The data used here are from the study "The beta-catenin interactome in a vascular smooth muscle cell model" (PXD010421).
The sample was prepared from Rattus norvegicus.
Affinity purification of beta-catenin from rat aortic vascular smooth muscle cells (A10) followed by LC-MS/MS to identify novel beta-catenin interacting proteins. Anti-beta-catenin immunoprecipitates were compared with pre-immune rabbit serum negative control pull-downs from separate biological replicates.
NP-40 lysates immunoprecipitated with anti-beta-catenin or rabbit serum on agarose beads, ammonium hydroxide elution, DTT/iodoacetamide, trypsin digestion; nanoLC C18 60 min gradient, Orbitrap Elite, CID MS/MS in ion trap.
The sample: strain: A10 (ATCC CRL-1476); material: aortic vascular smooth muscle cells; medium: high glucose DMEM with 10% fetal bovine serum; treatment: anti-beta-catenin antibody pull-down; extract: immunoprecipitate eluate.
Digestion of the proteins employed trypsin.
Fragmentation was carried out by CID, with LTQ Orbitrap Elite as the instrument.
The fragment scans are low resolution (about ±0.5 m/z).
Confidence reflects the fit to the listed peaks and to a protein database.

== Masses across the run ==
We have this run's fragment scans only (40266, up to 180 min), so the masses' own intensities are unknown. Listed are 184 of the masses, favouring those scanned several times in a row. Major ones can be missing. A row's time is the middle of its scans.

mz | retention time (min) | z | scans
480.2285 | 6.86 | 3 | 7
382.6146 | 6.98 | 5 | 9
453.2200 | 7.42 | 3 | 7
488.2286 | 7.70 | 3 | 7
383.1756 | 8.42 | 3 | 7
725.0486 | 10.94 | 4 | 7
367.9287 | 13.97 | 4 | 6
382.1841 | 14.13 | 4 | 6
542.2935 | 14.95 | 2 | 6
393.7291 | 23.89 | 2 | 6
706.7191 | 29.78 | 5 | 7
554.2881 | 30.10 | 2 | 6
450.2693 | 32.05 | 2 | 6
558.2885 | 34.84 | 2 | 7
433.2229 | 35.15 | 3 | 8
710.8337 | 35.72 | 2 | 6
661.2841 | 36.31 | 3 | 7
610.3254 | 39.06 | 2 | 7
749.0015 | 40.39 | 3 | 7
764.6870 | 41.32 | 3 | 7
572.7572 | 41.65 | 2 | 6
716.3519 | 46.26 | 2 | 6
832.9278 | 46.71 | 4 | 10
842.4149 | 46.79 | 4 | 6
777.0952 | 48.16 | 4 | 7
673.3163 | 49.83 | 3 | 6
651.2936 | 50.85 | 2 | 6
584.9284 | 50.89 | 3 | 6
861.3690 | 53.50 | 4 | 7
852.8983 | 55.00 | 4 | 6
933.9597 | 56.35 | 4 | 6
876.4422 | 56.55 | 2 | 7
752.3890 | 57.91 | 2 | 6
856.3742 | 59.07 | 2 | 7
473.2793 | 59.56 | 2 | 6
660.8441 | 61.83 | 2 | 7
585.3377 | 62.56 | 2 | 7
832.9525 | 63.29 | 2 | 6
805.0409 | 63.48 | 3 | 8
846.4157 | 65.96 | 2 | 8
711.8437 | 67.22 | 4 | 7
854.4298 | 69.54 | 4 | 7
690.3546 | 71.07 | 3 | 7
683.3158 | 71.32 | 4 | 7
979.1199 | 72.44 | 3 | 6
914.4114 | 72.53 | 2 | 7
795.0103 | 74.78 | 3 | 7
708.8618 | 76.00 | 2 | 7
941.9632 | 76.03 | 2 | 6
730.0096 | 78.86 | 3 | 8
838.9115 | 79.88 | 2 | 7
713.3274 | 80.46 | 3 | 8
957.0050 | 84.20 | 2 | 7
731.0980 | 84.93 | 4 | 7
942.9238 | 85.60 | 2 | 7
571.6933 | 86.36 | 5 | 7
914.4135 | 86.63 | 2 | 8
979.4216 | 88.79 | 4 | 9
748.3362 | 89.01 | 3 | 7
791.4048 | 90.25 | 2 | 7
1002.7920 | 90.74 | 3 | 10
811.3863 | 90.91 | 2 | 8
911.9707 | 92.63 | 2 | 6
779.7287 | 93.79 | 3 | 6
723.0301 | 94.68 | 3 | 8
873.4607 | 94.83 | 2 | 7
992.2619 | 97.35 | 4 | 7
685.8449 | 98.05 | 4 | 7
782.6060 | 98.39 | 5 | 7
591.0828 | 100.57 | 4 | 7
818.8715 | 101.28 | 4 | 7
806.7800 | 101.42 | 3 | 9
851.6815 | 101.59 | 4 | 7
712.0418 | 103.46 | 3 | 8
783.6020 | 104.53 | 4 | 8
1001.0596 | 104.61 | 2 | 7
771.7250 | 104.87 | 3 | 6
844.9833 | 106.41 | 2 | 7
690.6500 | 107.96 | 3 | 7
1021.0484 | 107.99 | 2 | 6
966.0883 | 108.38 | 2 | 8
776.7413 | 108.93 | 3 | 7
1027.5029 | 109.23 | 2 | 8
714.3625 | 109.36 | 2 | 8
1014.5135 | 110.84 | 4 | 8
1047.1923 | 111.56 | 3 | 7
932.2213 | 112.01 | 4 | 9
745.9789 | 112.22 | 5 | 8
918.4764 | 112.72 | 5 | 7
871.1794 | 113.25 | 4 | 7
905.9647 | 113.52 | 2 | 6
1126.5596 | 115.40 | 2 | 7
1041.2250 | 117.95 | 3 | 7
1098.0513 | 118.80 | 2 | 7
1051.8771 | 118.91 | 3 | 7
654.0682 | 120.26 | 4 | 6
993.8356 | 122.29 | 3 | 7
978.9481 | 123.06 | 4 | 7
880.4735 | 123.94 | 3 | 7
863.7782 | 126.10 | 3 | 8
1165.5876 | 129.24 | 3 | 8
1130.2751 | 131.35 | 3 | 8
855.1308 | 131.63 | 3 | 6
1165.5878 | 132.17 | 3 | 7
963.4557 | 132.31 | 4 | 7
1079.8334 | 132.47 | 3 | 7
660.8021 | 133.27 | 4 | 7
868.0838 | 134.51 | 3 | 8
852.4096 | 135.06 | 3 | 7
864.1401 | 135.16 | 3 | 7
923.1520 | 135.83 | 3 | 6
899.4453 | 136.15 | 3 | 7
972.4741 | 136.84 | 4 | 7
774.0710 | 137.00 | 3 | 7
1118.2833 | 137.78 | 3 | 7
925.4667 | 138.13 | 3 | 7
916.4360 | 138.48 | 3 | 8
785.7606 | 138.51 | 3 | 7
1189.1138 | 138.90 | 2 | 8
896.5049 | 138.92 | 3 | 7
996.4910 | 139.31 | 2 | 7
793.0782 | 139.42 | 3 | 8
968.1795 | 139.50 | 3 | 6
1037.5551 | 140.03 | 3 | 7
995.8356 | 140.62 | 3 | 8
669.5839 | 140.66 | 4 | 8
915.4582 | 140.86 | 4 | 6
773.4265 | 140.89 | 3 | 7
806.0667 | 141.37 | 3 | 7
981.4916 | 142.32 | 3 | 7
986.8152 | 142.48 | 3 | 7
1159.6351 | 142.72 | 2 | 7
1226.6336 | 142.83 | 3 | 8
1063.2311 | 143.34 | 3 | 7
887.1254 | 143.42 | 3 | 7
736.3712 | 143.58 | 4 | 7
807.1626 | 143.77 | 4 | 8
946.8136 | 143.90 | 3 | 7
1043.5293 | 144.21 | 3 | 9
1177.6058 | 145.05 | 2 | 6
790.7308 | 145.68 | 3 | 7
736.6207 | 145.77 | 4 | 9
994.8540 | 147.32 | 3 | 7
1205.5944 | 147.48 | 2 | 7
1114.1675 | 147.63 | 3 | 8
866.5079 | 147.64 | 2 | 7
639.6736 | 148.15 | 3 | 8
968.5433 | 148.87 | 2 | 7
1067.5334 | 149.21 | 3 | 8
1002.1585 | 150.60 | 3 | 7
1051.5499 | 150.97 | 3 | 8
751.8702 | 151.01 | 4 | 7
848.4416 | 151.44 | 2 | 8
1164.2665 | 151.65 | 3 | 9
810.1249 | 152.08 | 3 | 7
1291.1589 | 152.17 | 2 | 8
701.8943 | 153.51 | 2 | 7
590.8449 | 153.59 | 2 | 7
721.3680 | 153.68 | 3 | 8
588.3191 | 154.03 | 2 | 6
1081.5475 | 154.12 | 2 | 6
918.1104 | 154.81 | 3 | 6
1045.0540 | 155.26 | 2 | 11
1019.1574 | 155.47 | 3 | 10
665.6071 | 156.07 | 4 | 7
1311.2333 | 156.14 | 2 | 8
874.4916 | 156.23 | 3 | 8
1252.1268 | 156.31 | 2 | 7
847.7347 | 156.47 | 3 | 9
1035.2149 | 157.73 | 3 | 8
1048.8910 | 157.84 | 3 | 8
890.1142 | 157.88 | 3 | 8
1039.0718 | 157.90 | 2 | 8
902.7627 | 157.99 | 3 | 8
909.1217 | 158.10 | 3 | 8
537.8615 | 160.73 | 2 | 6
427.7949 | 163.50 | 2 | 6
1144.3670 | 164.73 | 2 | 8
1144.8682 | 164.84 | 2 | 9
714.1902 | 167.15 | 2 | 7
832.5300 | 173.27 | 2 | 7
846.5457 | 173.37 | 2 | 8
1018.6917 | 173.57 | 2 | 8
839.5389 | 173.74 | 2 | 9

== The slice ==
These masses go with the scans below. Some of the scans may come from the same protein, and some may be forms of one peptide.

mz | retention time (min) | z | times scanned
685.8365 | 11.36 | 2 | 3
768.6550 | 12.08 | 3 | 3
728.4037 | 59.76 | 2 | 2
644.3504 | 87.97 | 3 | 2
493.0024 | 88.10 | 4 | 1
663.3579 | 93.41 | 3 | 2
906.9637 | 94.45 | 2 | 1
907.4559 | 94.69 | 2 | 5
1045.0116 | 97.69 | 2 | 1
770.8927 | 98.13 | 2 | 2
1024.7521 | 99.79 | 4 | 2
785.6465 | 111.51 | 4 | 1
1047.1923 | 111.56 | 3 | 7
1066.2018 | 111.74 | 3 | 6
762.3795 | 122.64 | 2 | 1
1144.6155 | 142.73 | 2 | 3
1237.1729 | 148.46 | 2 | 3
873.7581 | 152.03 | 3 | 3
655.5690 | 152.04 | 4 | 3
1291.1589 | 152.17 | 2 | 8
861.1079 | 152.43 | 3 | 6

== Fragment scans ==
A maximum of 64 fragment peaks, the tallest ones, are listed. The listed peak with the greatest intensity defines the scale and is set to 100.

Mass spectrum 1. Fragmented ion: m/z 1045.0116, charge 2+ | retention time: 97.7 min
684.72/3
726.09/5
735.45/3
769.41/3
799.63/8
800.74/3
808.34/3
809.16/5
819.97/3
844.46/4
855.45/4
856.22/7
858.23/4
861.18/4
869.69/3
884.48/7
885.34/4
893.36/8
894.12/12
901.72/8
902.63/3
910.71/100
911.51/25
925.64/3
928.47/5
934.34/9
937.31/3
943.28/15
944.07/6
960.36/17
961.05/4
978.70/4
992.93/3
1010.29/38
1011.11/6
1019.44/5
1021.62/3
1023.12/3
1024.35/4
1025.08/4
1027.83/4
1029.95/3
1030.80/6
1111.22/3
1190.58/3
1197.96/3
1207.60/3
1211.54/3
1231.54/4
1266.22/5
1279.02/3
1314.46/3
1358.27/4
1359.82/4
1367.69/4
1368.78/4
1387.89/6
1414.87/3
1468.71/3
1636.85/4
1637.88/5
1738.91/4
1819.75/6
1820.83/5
Leading candidate: AVVPGPAEHPLQYNYTFW, probability 99%
Source protein: Cholinergic receptor nicotinic gamma subunit (Eif4e2, A0A0G2K933)
Annotation:
- 893.36: y6
- 1021.62: y7
- 1231.54: y9
- 1368.78: y10
- 1819.75: y15
- 910.71: y15++
- 960.36: y16++
- 1359.82: b13
- 1636.85: b15
- 943.28: b17++
- 901.72: y15-H2O++
- 934.34: b17-H2O++ or b17-NH3++
- 1637.88: b15 isotope
- 1820.83: y15 isotope

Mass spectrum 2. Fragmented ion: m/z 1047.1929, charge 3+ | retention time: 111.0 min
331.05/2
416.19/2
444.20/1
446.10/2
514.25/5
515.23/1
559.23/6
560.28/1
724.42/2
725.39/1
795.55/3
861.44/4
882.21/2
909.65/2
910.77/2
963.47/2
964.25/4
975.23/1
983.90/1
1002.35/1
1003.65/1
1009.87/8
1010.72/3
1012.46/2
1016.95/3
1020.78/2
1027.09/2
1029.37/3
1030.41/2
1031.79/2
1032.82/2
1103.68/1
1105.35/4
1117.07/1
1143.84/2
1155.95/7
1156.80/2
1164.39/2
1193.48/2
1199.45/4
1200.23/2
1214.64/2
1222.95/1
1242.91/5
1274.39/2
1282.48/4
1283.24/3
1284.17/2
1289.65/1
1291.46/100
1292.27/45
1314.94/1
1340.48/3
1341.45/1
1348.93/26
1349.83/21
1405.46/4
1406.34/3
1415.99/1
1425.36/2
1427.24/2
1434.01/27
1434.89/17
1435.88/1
Leading candidate: IC[Carbamidomethyl]GLDPSSTLGIYFEVVNQHNAPIPQGGR, probability 99%
Source protein: Protein transport protein SEC23 (Sec23b, A0A8I5ZKS5)
Annotation:
- 514.25: y5
- 795.55: y8
- 963.47: y17++
- 1105.35: y20++
- 1155.95: y21++
- 1242.91: y23++
- 1291.46: y24++
- 861.44: y24+++
- 1348.93: y25++
- 1405.46: y26++
- 1434.01: y27++
- 559.23: b5
- 515.23: y5 isotope
- 560.28: b5 isotope

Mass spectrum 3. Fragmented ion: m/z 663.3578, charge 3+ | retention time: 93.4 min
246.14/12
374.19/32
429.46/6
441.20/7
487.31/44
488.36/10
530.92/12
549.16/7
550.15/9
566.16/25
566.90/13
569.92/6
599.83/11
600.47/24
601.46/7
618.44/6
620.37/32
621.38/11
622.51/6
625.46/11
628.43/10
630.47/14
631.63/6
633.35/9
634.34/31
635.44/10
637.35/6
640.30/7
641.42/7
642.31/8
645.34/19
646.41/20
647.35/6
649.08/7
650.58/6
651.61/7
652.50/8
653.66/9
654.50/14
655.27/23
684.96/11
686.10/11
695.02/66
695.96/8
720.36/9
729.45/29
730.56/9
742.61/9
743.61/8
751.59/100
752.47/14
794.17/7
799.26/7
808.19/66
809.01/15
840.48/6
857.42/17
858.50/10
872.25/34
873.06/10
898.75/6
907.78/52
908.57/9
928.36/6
Leading candidate: [Carbamidomethyl]-HLLQAPLDDAQEILQAR, probability 50%; alternatively H[Carbamidomethyl]LLQAPLDDAQEILQAR, probability 10%; alternatively anything else, probability 40%
The fragments leave the site open.
Source protein: Protein transport protein SEC23 (Sec23b, A0A8I5ZKS5), if the peptide is right
Annotation (top candidate):
- 246.14: y2
- 374.19: y3
- 487.31: y4
- 600.47: y5
- 729.45: y6
- 857.42: y7
- 684.96: y12++
- 720.36: y13++
- 620.37: b5
- 530.92: b9++
- 566.16: b10++
- 630.47: b11++
- 695.02: b12++
- 751.59: b13++
- 808.19: b14++
- 872.25: b15++
- 907.78: b16++
- 840.48: y7-NH3
- 742.61: b13-H2O++
- 488.36: y4 isotope
- 601.46: y5 isotope
- 621.38: b5 isotope
- 730.56: y6 isotope
- 858.50: y7 isotope

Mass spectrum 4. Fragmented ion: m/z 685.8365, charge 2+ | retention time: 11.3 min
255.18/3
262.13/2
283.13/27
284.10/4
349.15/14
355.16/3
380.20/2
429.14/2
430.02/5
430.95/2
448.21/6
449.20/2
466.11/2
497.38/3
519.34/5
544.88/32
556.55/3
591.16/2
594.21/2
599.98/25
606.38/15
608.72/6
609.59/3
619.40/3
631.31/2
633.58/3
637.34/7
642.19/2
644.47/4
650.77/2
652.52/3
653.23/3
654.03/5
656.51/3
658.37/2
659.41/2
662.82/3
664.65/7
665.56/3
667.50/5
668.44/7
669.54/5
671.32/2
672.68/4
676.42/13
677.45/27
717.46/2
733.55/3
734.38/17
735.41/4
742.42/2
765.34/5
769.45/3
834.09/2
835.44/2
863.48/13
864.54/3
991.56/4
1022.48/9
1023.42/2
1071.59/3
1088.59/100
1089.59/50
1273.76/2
Leading candidate: PGQPQEQSAVSSR, probability 99%
Source protein: Protein transport protein SEC23 (Sec23b, A0A8I5ZKS5)
Annotation:
- 262.13: y2
- 349.15: y3
- 448.21: y4
- 519.34: y5
- 606.38: y6
- 734.38: y7
- 863.48: y8
- 991.56: y9
- 1088.59: y10
- 544.88: y10++
- 1273.76: y12
- 283.13: b3
- 380.20: b4
- 637.34: b6
- 765.34: b7
- 1022.48: b10
- 717.46: y7-NH3
- 1071.59: y10-NH3
- 599.98: y11-H2O++
- 619.40: b6-H2O
- 835.44: b8-NH3
- 255.18: a3
- 449.20: y4 isotope
- 735.41: y7 isotope
- 864.54: y8 isotope
- 1023.42: b10 isotope
- 1089.59: y10 isotope

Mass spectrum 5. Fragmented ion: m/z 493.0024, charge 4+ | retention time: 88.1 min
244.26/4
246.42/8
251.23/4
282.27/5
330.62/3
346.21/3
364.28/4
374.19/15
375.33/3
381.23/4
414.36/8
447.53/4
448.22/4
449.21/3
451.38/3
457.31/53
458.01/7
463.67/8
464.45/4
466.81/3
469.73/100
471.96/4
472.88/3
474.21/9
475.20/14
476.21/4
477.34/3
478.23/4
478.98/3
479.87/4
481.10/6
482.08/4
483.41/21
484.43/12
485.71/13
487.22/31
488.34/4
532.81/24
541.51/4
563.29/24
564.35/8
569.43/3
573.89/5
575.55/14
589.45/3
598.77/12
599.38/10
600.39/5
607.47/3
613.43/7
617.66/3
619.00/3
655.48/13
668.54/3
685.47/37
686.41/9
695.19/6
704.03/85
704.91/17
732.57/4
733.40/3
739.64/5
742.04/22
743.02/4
Leading candidate: HLLQAPLDDAQEILQAR and a potassium ion in place of a proton (+37.956 Da), position not fixed by the fragments, probability 90%
Source protein: Protein transport protein SEC23 (Sec23b, A0A8I5ZKS5)
Annotation:
- 374.19: y3
- 487.22: y4
- 598.77: y10++
- 655.48: y11++
- 704.03: y12++
- 251.23: b2
- 364.28: b3
- 563.29: b5
- 685.47: b12++
- 742.04: b13++
- 474.21: b4-H2O
- 475.20: b4-NH3
- 375.33: y3 isotope
- 476.21: b4-NH3 isotope
- 488.34: y4 isotope
- 564.35: b5 isotope

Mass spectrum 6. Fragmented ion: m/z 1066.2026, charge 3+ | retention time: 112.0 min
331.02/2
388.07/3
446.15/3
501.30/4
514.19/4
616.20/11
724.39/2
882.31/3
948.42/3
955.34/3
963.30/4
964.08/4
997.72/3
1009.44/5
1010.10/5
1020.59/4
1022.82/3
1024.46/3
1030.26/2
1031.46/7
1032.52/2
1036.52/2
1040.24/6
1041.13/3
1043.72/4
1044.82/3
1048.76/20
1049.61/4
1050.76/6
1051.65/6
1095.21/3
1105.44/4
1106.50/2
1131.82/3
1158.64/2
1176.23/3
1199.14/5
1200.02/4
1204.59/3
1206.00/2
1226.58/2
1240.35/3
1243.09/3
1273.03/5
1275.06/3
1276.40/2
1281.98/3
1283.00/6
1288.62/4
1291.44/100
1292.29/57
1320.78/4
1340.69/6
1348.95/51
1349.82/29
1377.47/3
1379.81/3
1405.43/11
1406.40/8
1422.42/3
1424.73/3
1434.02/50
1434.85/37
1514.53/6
Compared with scan 2, this peptide measures about 57.03 Da heavier. Shared peaks include scan 2's y5, y24++, y25++, y26++ and y27++. Moved by the same mass: that scan's b5 to 616.20.
Leading candidate: [Carbamidomethyl]-IC[Carbamidomethyl]GLDPSSTLGIYFEVVNQHNAPIPQGGR, probability 90%
Source protein: Protein transport protein SEC23 (Sec23b, A0A8I5ZKS5)
Annotation:
- 514.19: y5
- 724.39: y7
- 1288.62: y12
- 1048.76: y19++
- 1199.14: y22++
- 1291.44: y24++
- 1348.95: y25++
- 1405.43: y26++
- 1434.02: y27++
- 388.07: b3
- 501.30: b4
- 616.20: b5
- 1158.64: b11

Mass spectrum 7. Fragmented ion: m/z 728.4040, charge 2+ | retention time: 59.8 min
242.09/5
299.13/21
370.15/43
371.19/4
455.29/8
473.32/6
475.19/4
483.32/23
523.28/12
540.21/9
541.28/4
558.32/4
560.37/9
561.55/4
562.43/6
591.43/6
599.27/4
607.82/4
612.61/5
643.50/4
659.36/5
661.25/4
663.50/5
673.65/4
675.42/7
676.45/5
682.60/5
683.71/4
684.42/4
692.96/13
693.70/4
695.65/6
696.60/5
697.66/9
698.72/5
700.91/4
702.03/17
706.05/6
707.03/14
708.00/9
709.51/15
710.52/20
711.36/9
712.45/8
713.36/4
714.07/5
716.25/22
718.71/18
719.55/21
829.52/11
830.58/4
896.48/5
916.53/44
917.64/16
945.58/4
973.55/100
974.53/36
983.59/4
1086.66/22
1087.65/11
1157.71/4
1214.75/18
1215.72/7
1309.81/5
Leading candidate: [Carbamidomethyl]-IAGAIGPC[Carbamidomethyl]VSLNVK, probability 90%
Source protein: Protein transport protein SEC23 (Sec23b, A0A8I5ZKS5)
Annotation:
- 473.32: y4
- 560.37: y5
- 659.36: y6
- 916.53: y8
- 973.55: y9
- 1086.66: y10
- 1157.71: y11
- 1214.75: y12
- 607.82: y12++
- 643.50: y13++
- 242.09: b2
- 299.13: b3
- 370.15: b4
- 483.32: b5
- 540.21: b6
- 896.48: b9
- 983.59: b10
- 1309.81: b13
- 523.28: b6-NH3
- 719.55: prec-H2O++
- 371.19: b4 isotope
- 541.28: b6 isotope
- 561.55: y5 isotope
- 917.64: y8 isotope
- 974.53: y9 isotope
- 1087.65: y10 isotope
- 1215.72: y12 isotope

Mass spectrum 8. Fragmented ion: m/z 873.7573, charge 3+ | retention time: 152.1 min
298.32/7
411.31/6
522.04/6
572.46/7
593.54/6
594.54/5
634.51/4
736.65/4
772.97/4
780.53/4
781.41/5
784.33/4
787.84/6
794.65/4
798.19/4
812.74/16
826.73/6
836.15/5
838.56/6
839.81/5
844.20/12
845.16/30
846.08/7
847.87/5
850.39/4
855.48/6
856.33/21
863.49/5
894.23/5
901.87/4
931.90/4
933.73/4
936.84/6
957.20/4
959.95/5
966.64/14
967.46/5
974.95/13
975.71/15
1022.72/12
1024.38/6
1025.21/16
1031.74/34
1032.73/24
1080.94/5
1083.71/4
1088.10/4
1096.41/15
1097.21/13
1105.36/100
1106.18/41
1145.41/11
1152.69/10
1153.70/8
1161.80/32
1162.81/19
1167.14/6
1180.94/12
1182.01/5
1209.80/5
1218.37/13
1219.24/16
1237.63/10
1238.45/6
Leading candidate: SPLIFLYVVDTC[Carbamidomethyl]LEEDDLQALK and a calcium ion in place of two protons (+37.947 Da), position not fixed by the fragments, probability 40%; alternatively anything else, probability 60%
Source protein: Protein transport protein SEC23 (Sec23b, A0A8I5ZKS5), if the peptide is right
Annotation:
- 572.46: y5
- 844.20: y14++
- 974.95: y16++
- 1031.74: y17++
- 1105.36: y18++
- 1161.80: y19++
- 1218.37: y20++
- 298.32: b3
- 411.31: b4
- 933.73: b8
- 780.53: b13++
- 845.16: b14++
- 1145.41: b19++
- 1180.94: b20++
- 784.33: y7-H2O
- 1022.72: y17-H2O++
- 1152.69: y19-H2O++

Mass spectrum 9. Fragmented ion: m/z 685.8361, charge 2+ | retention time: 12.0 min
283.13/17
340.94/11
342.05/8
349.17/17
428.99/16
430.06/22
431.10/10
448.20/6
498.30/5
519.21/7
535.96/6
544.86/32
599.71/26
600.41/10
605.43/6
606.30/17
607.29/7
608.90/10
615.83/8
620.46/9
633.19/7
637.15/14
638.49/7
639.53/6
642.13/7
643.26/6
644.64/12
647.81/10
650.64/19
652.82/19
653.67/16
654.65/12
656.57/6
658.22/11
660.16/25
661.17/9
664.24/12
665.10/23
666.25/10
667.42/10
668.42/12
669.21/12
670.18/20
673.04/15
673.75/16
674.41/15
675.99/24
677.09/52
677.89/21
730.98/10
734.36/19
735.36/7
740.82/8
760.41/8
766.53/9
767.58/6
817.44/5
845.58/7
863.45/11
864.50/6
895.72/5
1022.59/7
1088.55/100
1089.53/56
The same precursor as scan 4. Shared peaks include that scan's y3, y4, y5, y6, y7, y8, y10 and y10++.
Leading candidate: PGQPQEQSAVSSR, probability 99%
Source protein: Protein transport protein SEC23 (Sec23b, A0A8I5ZKS5)
Annotation:
- 349.17: y3
- 448.20: y4
- 519.21: y5
- 606.30: y6
- 734.36: y7
- 863.45: y8
- 1088.55: y10
- 544.86: y10++
- 608.90: y11++
- 283.13: b3
- 1022.59: b10
- 637.15: b6 or y12++
- 677.09: prec-H2O++
- 607.29: y6 isotope
- 735.36: y7 isotope
- 864.50: y8 isotope
- 1089.53: y10 isotope

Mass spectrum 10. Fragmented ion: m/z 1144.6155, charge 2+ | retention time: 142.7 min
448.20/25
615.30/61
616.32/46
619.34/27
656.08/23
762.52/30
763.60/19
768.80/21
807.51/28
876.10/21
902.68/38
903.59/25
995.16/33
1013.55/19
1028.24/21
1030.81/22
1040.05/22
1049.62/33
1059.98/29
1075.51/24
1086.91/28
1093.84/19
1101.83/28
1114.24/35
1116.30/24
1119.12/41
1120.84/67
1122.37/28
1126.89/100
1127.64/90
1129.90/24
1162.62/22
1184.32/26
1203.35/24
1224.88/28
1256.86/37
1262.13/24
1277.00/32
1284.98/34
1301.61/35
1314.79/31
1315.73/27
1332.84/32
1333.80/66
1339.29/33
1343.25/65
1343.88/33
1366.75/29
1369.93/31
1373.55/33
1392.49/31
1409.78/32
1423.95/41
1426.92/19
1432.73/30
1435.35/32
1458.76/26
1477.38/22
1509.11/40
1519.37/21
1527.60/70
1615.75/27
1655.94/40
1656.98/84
Leading candidate: [Carbamidomethyl]-STGVALSIAVGLLEGTFPNTGAR, probability 40%; alternatively anything else, probability 60%
Source protein: Protein transport protein SEC23 (Sec23b, A0A8I5ZKS5), if the peptide is right
Annotation:
- 615.30: y6
- 762.52: y7
- 1049.62: y10
- 1162.62: y11
- 1332.84: y13
- 1615.75: y16
- 1013.55: b11
- 1126.89: b12
- 1655.94: b17-H2O
- 763.60: y7 isotope

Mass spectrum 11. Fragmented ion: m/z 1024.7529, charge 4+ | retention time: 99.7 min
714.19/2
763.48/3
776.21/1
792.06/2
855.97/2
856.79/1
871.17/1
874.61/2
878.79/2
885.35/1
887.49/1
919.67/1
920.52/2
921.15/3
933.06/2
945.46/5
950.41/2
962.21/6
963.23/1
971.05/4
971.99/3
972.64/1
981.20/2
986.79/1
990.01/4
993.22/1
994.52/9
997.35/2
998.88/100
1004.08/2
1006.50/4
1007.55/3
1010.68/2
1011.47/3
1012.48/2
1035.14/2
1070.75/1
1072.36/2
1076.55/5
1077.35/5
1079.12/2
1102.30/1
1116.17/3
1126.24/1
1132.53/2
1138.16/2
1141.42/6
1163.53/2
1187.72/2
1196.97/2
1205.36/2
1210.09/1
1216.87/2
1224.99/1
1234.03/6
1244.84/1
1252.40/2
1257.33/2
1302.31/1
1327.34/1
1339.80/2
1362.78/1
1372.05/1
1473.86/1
Leading candidate: VNPSQTHNNLYAWGQETGAPILTDDVSLQVFMDH[Carbamidomethyl]LK, probability 20%; alternatively VNPSQTHNNLYAWGQETGAPILTDDVSLQVFM[Carbamidomethyl]DHLK, probability 10%; alternatively VNPSQTHNNLYAWGQETGAPILTDDVSLQVFMD[Carbamidomethyl]HLK, probability 5%; alternatively anything else, probability 65%
The fragments leave the site open.
Source protein: Protein transport protein SEC23 (Sec23b, A0A8I5ZKS5), if the peptide is right
Annotation (top candidate):
- 763.48: b13++
- 920.52: b16++
- 971.05: b17++
- 1035.14: b19++

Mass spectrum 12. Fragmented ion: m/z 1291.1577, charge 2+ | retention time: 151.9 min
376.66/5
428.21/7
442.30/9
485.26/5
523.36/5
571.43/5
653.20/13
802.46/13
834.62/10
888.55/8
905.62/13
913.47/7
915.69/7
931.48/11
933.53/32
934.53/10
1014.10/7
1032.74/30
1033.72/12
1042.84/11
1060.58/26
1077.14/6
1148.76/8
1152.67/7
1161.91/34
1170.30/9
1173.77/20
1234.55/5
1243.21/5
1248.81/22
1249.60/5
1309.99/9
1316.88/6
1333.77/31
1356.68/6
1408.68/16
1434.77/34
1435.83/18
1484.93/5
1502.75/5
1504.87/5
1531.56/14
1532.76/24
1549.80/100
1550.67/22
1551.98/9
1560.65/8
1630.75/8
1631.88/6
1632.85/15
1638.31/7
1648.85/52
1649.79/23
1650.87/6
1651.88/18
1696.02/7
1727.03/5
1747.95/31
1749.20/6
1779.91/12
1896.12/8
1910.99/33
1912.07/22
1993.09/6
Leading candidate: SPLIFLYVVDTC[Carbamidomethyl]LEEDDLQALK, probability 90%
Source protein: Protein transport protein SEC23 (Sec23b, A0A8I5ZKS5)
Annotation:
- 802.46: y7
- 931.48: y8
- 1060.58: y9
- 1173.77: y10
- 1333.77: y11
- 1434.77: y12
- 1549.80: y13
- 1648.85: y14
- 1747.95: y15
- 1910.99: y16
- 834.62: b7
- 933.53: b8
- 1032.74: b9
- 1248.81: b11
- 1408.68: b12
- 1779.91: b15
- 442.30: y4-NH3
- 913.47: y8-H2O
- 1532.76: y13-NH3
- 1630.75: y14-H2O
- 1077.14: y18-H2O++
- 915.69: b8-H2O
- 1504.87: b13-NH3
- 1632.85: b14-H2O
- 1993.09: b17-NH3
- 905.62: a8
- 934.53: b8 isotope
- 1033.72: b9 isotope
- 1435.83: y12 isotope
- 1550.67: y13 isotope
- 1649.79: y14 isotope
- 1912.07: y16 isotope

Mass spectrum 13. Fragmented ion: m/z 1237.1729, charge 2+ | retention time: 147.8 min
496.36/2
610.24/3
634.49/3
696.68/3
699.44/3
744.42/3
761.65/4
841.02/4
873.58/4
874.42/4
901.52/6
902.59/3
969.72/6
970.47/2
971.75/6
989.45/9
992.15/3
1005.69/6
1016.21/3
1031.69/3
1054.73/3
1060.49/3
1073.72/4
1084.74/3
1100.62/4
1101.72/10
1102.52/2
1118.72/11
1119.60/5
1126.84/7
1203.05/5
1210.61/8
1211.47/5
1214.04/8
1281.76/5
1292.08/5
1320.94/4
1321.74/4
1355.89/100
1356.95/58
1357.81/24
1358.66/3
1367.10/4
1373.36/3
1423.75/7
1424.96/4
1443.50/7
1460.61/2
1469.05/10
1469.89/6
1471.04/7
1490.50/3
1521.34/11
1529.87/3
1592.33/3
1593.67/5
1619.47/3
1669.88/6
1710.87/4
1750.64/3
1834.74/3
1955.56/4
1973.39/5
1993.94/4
Leading candidate: ESLQM[Oxidation]SLSLLPPDALVGLITFGR, probability 60%; alternatively anything else, probability 40%
Source protein: Protein transport protein SEC23 (Sec23b, A0A8I5ZKS5), if the peptide is right
Annotation:
- 1355.89: y13
- 1469.05: y14
- 1005.69: b9
- 1118.72: b10
- 1710.87: b16
- 1100.62: b10-H2O
- 1101.72: b10-NH3
- 1102.52: b10-NH3 isotope
- 1119.60: b10 isotope
- 1356.95: y13 isotope
- 1469.89: y14 isotope

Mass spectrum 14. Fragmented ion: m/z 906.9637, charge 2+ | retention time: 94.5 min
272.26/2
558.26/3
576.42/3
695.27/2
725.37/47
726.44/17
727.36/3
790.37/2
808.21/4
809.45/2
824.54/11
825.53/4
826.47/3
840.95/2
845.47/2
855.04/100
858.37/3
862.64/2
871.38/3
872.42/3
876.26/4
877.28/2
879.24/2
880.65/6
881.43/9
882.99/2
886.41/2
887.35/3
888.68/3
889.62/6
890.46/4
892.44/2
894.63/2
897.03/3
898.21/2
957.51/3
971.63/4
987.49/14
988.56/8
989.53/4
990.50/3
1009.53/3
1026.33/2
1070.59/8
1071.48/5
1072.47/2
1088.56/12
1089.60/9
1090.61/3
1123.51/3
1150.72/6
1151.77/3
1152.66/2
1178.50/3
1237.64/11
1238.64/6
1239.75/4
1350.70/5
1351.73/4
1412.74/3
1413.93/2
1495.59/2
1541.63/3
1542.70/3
Leading candidate: EYGLLSYYVPQVEPR, probability 99%
Source protein: Small ribosomal subunit protein mS40 (Mrps18b, F6Q5K7)
Annotation:
- 272.26: y2
- 725.37: y6
- 824.54: y7
- 987.49: y8
- 1150.72: y9
- 1237.64: y10
- 1350.70: y11
- 576.42: b5
- 989.53: b8
- 1088.56: b9
- 1412.74: b12
- 1541.63: b13
- 558.26: b5-H2O
- 1070.59: b9-H2O
- 726.44: y6 isotope
- 825.53: y7 isotope
- 988.56: y8 isotope
- 990.50: b8 isotope
- 1071.48: b9-H2O isotope
- 1089.60: b9 isotope
- 1151.77: y9 isotope
- 1238.64: y10 isotope
- 1351.73: y11 isotope
- 1413.93: b12 isotope
- 1542.70: b13 isotope

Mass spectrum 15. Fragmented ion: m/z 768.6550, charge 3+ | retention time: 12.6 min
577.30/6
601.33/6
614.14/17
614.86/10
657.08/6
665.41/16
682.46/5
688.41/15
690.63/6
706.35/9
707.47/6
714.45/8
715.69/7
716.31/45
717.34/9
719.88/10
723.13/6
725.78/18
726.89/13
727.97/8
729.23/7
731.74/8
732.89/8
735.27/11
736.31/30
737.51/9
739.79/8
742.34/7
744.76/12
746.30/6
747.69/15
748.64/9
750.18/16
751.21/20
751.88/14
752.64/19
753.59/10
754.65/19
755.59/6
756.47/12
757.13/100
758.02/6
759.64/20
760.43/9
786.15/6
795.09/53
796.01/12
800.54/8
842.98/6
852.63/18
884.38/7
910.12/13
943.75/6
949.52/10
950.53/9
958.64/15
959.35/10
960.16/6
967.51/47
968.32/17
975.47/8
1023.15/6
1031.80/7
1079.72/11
Leading candidate: [Acetyl]-SLKDDDSGDHDQNEENSTQK, probability 99%
Source protein: Cholinergic receptor nicotinic gamma subunit (Eif4e2, A0A0G2K933)
Annotation:
- 577.30: y5
- 706.35: y6
- 949.52: y8
- 665.41: y11++
- 795.09: y14++
- 852.63: y15++
- 910.12: y16++
- 967.51: y17++
- 601.33: b5
- 716.31: b6
- 975.47: b9
- 735.27: b13++
- 717.34: b6 isotope

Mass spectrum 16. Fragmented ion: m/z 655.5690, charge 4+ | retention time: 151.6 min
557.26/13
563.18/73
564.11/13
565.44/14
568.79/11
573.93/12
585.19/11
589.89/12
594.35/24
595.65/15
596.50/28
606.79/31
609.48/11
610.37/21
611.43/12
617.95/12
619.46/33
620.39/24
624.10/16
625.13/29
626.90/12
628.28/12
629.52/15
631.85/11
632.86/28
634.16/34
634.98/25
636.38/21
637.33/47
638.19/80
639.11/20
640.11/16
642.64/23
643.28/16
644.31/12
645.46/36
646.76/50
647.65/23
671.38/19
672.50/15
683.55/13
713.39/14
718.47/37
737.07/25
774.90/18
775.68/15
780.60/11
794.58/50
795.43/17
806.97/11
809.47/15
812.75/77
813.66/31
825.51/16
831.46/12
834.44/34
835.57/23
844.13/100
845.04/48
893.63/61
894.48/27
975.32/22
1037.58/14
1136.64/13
Leading candidate: not identified

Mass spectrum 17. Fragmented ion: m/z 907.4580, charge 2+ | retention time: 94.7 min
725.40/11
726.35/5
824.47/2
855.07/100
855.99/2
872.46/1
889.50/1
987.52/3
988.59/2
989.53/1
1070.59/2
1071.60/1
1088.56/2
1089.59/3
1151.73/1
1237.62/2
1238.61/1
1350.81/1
Leading candidate: EYGLLSYYVPQVEPR selected as M+1, probability 85%; alternatively anything else, probability 15%
Source protein: Small ribosomal subunit protein mS40 (Mrps18b, F6Q5K7)
Annotation:
- 725.40: y6
- 824.47: y7
- 987.52: y8
- 1237.62: y10
- 1088.56: b9
- 726.35: y6 isotope
- 988.59: y8 isotope
- 1238.61: y10 isotope

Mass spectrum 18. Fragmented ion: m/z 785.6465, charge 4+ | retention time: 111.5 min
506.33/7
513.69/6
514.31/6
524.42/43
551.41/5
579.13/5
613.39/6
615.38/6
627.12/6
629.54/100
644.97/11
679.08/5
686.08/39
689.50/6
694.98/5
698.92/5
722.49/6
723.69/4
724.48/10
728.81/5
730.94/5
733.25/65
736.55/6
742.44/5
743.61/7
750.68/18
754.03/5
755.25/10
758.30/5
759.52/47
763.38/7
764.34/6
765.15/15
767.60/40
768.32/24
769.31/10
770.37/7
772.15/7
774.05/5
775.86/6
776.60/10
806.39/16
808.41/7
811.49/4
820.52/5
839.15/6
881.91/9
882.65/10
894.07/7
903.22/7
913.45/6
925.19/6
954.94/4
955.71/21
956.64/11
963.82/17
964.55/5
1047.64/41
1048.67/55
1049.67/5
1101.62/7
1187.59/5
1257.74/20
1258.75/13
Relative to scan 6, this peptide measures about 57.03 Da lighter. Recurring here: scan 6's y5, y7 and y19++. Shifted by that mass: scan 6's b11 to 1101.62.
Leading candidate: IC[Carbamidomethyl]GLDPSSTLGIYFEVVNQHNAPIPQGGR, probability 90%
Source protein: Protein transport protein SEC23 (Sec23b, A0A8I5ZKS5)
Annotation:
- 514.31: y5
- 724.48: y7
- 644.97: y12++
- 808.41: y15++
- 881.91: y16++
- 963.82: y17++
- 1048.67: y19++
- 1101.62: b11
- 1047.64: b19++
- 913.45: b9-H2O

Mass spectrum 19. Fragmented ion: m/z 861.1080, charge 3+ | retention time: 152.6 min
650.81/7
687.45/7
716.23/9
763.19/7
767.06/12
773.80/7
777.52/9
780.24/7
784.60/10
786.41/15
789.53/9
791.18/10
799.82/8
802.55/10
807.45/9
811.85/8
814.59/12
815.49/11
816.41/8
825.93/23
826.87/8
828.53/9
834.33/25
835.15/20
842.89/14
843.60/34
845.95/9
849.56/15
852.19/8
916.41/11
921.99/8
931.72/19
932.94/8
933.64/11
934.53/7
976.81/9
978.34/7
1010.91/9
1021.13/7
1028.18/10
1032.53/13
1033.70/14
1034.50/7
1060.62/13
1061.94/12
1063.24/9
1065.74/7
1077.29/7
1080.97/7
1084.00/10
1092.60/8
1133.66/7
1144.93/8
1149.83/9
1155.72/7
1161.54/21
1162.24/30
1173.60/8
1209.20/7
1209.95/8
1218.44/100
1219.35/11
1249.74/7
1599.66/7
Same neutral mass as scan 12, at another charge. The peaks in common include scan 12's b8, b9, y7, y8, y9 and y10.
Leading candidate: SPLIFLYVVDTC[Carbamidomethyl]LEEDDLQALK, probability 90%
Source protein: Protein transport protein SEC23 (Sec23b, A0A8I5ZKS5)
Annotation:
- 687.45: y6
- 802.55: y7
- 931.72: y8
- 1060.62: y9
- 1173.60: y10
- 933.64: b8
- 1032.53: b9
- 825.93: b14++
- 1161.54: b20++
- 1218.44: b21++
- 784.60: y7-H2O
- 1155.72: y10-H2O
- 1077.29: y18-H2O++
- 1133.66: y19-H2O++
- 1209.20: b21-H2O++
- 934.53: b8 isotope

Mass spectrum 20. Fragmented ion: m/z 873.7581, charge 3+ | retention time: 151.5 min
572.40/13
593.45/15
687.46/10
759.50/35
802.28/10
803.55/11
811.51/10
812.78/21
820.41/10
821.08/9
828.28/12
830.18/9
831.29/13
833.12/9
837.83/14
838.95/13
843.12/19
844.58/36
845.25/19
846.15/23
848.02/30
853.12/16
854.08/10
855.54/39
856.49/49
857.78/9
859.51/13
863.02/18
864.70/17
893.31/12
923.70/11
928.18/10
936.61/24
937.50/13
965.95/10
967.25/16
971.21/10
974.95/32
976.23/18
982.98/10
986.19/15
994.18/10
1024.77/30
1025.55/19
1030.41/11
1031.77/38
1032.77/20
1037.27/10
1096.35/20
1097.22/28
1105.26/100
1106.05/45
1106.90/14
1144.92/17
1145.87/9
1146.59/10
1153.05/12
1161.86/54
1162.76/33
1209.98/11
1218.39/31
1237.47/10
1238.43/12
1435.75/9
Leading candidate: SPLIFLYVVDTC[Carbamidomethyl]LEEDDLQALK plus a calcium ion in place of two protons (+37.947 Da), site not determined, probability 40%; alternatively anything else, probability 60%
Source protein: Protein transport protein SEC23 (Sec23b, A0A8I5ZKS5), if the peptide is right
Annotation:
- 572.40: y5
- 687.46: y6
- 802.28: y7
- 893.31: y15++
- 974.95: y16++
- 1031.77: y17++
- 1105.26: y18++
- 1161.86: y19++
- 1218.39: y20++
- 845.25: b14++
- 967.25: b16++
- 1024.77: b17++
- 1144.92: b19++
- 1237.47: b21++

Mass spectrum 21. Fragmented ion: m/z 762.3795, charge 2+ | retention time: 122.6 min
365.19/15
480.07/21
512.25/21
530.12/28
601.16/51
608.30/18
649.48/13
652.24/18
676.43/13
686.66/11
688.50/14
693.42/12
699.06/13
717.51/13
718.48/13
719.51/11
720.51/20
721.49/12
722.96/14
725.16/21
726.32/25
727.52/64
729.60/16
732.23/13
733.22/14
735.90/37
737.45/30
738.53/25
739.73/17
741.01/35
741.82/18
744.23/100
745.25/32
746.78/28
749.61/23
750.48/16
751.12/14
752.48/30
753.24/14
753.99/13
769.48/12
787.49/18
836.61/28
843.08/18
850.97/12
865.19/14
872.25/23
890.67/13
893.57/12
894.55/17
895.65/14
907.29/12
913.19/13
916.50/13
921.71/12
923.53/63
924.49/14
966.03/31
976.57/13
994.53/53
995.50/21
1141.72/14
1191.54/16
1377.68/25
Leading candidate: [Gln->pyro-Glu]-QIGTFASVEQFWK, probability 99%
Source protein: Cholinergic receptor nicotinic gamma subunit (Eif4e2, A0A0G2K933)
Annotation:
- 480.07: y3
- 608.30: y4
- 737.45: y5
- 836.61: y6
- 923.53: y7
- 994.53: y8
- 1141.72: y9
- 530.12: b5
- 601.16: b6
- 688.50: b7
- 787.49: b8
- 916.50: b9
- 1191.54: b11
- 1377.68: b12
- 365.19: b4-H2O
- 512.25: b5-H2O
- 769.48: b8-H2O
- 924.49: y7 isotope
- 995.50: y8 isotope

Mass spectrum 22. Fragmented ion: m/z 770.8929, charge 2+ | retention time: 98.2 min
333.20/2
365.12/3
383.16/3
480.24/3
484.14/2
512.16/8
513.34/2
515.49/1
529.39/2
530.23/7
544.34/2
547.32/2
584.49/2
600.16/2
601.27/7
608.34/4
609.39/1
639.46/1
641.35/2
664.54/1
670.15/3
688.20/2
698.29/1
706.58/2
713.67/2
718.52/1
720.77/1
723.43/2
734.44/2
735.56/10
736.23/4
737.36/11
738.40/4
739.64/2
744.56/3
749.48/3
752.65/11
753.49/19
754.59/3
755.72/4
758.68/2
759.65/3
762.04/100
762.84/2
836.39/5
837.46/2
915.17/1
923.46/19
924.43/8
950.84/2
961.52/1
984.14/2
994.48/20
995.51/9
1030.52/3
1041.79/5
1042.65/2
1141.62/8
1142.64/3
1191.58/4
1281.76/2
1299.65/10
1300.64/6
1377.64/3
Relative to scan 21, this peptide measures about 17.03 Da heavier. Recurring here: that scan's y3, y4, y5, y6, y7, y8 and y9.
Leading candidate: QIGTFASVEQFWK, probability 99%
Source protein: Cholinergic receptor nicotinic gamma subunit (Eif4e2, A0A0G2K933)
Annotation:
- 333.20: y2
- 480.24: y3
- 608.34: y4
- 737.36: y5
- 836.39: y6
- 923.46: y7
- 994.48: y8
- 1141.62: y9
- 1299.65: y11
- 641.35: y11-H2O++
- 383.16: b4-NH3
- 530.23: b5-NH3
- 601.27: b6-NH3
- 1191.58: b11-NH3
- 1377.64: b12-NH3
- 762.04: prec-H2O++
- 609.39: y4 isotope
- 738.40: y5 isotope
- 837.46: y6 isotope
- 924.43: y7 isotope
- 995.51: y8 isotope
- 1142.64: y9 isotope
- 1300.64: y11 isotope

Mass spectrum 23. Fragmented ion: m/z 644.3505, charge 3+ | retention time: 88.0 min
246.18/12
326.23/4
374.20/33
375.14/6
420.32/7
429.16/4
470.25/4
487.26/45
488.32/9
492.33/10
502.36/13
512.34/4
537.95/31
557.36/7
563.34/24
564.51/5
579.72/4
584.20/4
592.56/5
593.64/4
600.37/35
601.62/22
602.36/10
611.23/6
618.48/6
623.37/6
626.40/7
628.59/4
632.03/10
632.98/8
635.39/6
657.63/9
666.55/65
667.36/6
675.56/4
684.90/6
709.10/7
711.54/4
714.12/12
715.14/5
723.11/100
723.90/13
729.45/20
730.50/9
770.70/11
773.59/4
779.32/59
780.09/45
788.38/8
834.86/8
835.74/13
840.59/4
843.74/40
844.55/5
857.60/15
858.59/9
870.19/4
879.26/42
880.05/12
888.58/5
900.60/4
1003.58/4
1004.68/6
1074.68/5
Compared with scan 5, the neutral mass is about 37.95 Da lighter. The peaks in common include scan 5's b5, y3 and y4. Moved by the same mass, divided by the ion's charge: scan 5's b12++ to 666.55, b13++ to 723.11, y10++ to 579.72, y12++ to 684.90.
Leading candidate: HLLQAPLDDAQEILQAR, probability 99%
Source protein: Protein transport protein SEC23 (Sec23b, A0A8I5ZKS5)
Annotation:
- 246.18: y2
- 374.20: y3
- 487.26: y4
- 600.37: y5
- 729.45: y6
- 857.60: y7
- 579.72: y10++
- 684.90: y12++
- 492.33: b4
- 563.34: b5
- 773.59: b7
- 1003.58: b9
- 502.36: b9++
- 1074.68: b10
- 537.95: b10++
- 666.55: b12++
- 723.11: b13++
- 779.32: b14++
- 843.74: b15++
- 879.26: b16++
- 470.25: y4-NH3
- 714.12: b13-H2O++
- 770.70: b14-H2O++
- 375.14: y3 isotope
- 488.32: y4 isotope
- 564.51: b5 isotope
- 730.50: y6 isotope
- 858.59: y7 isotope

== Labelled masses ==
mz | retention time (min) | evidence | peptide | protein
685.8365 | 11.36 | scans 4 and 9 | PGQPQEQSAVSSR | Sec23b
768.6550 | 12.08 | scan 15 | [Acetyl]-SLKDDDSGDHDQNEENSTQK | Eif4e2
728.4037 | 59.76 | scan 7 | [Carbamidomethyl]-IAGAIGPC[Carbamidomethyl]VSLNVK | Sec23b
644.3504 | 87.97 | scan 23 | HLLQAPLDDAQEILQAR | Sec23b
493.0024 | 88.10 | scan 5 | HLLQAPLDDAQEILQAR, carrying a potassium ion in place of a proton (+37.956 Da) at an undetermined site | Sec23b
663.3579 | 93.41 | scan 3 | [Carbamidomethyl]-HLLQAPLDDAQEILQAR (uncertain) | Sec23b, if the peptide is right
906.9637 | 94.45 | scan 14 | EYGLLSYYVPQVEPR | Mrps18b
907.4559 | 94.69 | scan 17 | EYGLLSYYVPQVEPR selected as M+1 | Mrps18b
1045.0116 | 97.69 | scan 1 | AVVPGPAEHPLQYNYTFW | Eif4e2
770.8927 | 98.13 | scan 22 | QIGTFASVEQFWK | Eif4e2
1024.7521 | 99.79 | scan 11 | VNPSQTHNNLYAWGQETGAPILTDDVSLQVFMDH[Carbamidomethyl]LK (only a guess) | Sec23b, if the peptide is right
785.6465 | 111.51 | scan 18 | IC[Carbamidomethyl]GLDPSSTLGIYFEVVNQHNAPIPQGGR | Sec23b
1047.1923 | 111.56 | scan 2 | IC[Carbamidomethyl]GLDPSSTLGIYFEVVNQHNAPIPQGGR | Sec23b
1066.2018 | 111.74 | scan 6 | [Carbamidomethyl]-IC[Carbamidomethyl]GLDPSSTLGIYFEVVNQHNAPIPQGGR | Sec23b
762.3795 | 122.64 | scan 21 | [Gln->pyro-Glu]-QIGTFASVEQFWK | Eif4e2
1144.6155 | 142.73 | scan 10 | [Carbamidomethyl]-STGVALSIAVGLLEGTFPNTGAR (only a guess) | Sec23b, if the peptide is right
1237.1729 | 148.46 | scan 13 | ESLQM[Oxidation]SLSLLPPDALVGLITFGR (uncertain) | Sec23b, if the peptide is right
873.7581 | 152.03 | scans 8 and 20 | SPLIFLYVVDTC[Carbamidomethyl]LEEDDLQALK + a calcium ion in place of two protons (+37.947 Da) (site open) (only a guess) | Sec23b, if the peptide is right
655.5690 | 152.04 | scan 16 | unassigned | -
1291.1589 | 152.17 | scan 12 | SPLIFLYVVDTC[Carbamidomethyl]LEEDDLQALK | Sec23b
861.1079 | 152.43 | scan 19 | SPLIFLYVVDTC[Carbamidomethyl]LEEDDLQALK | Sec23b

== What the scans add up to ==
- Scans 1, 15, 21 and 22: 3 peptides of Cholinergic receptor nicotinic gamma subunit (Eif4e2, A0A0G2K933). These scans cover residues 2-21, 41-58 and 79-91 of its 231 residues.
- Scans 2, 4, 5, 6, 7, 9, 12, 18, 19 and 23: 5 peptides of Protein transport protein SEC23 (Sec23b, A0A8I5ZKS5). These scans cover residues 127-148, 218-230, 418-431, 450-478 and 685-701 of its 767 residues. Scans 3, 8, 10, 11, 13 and 20 may belong here too.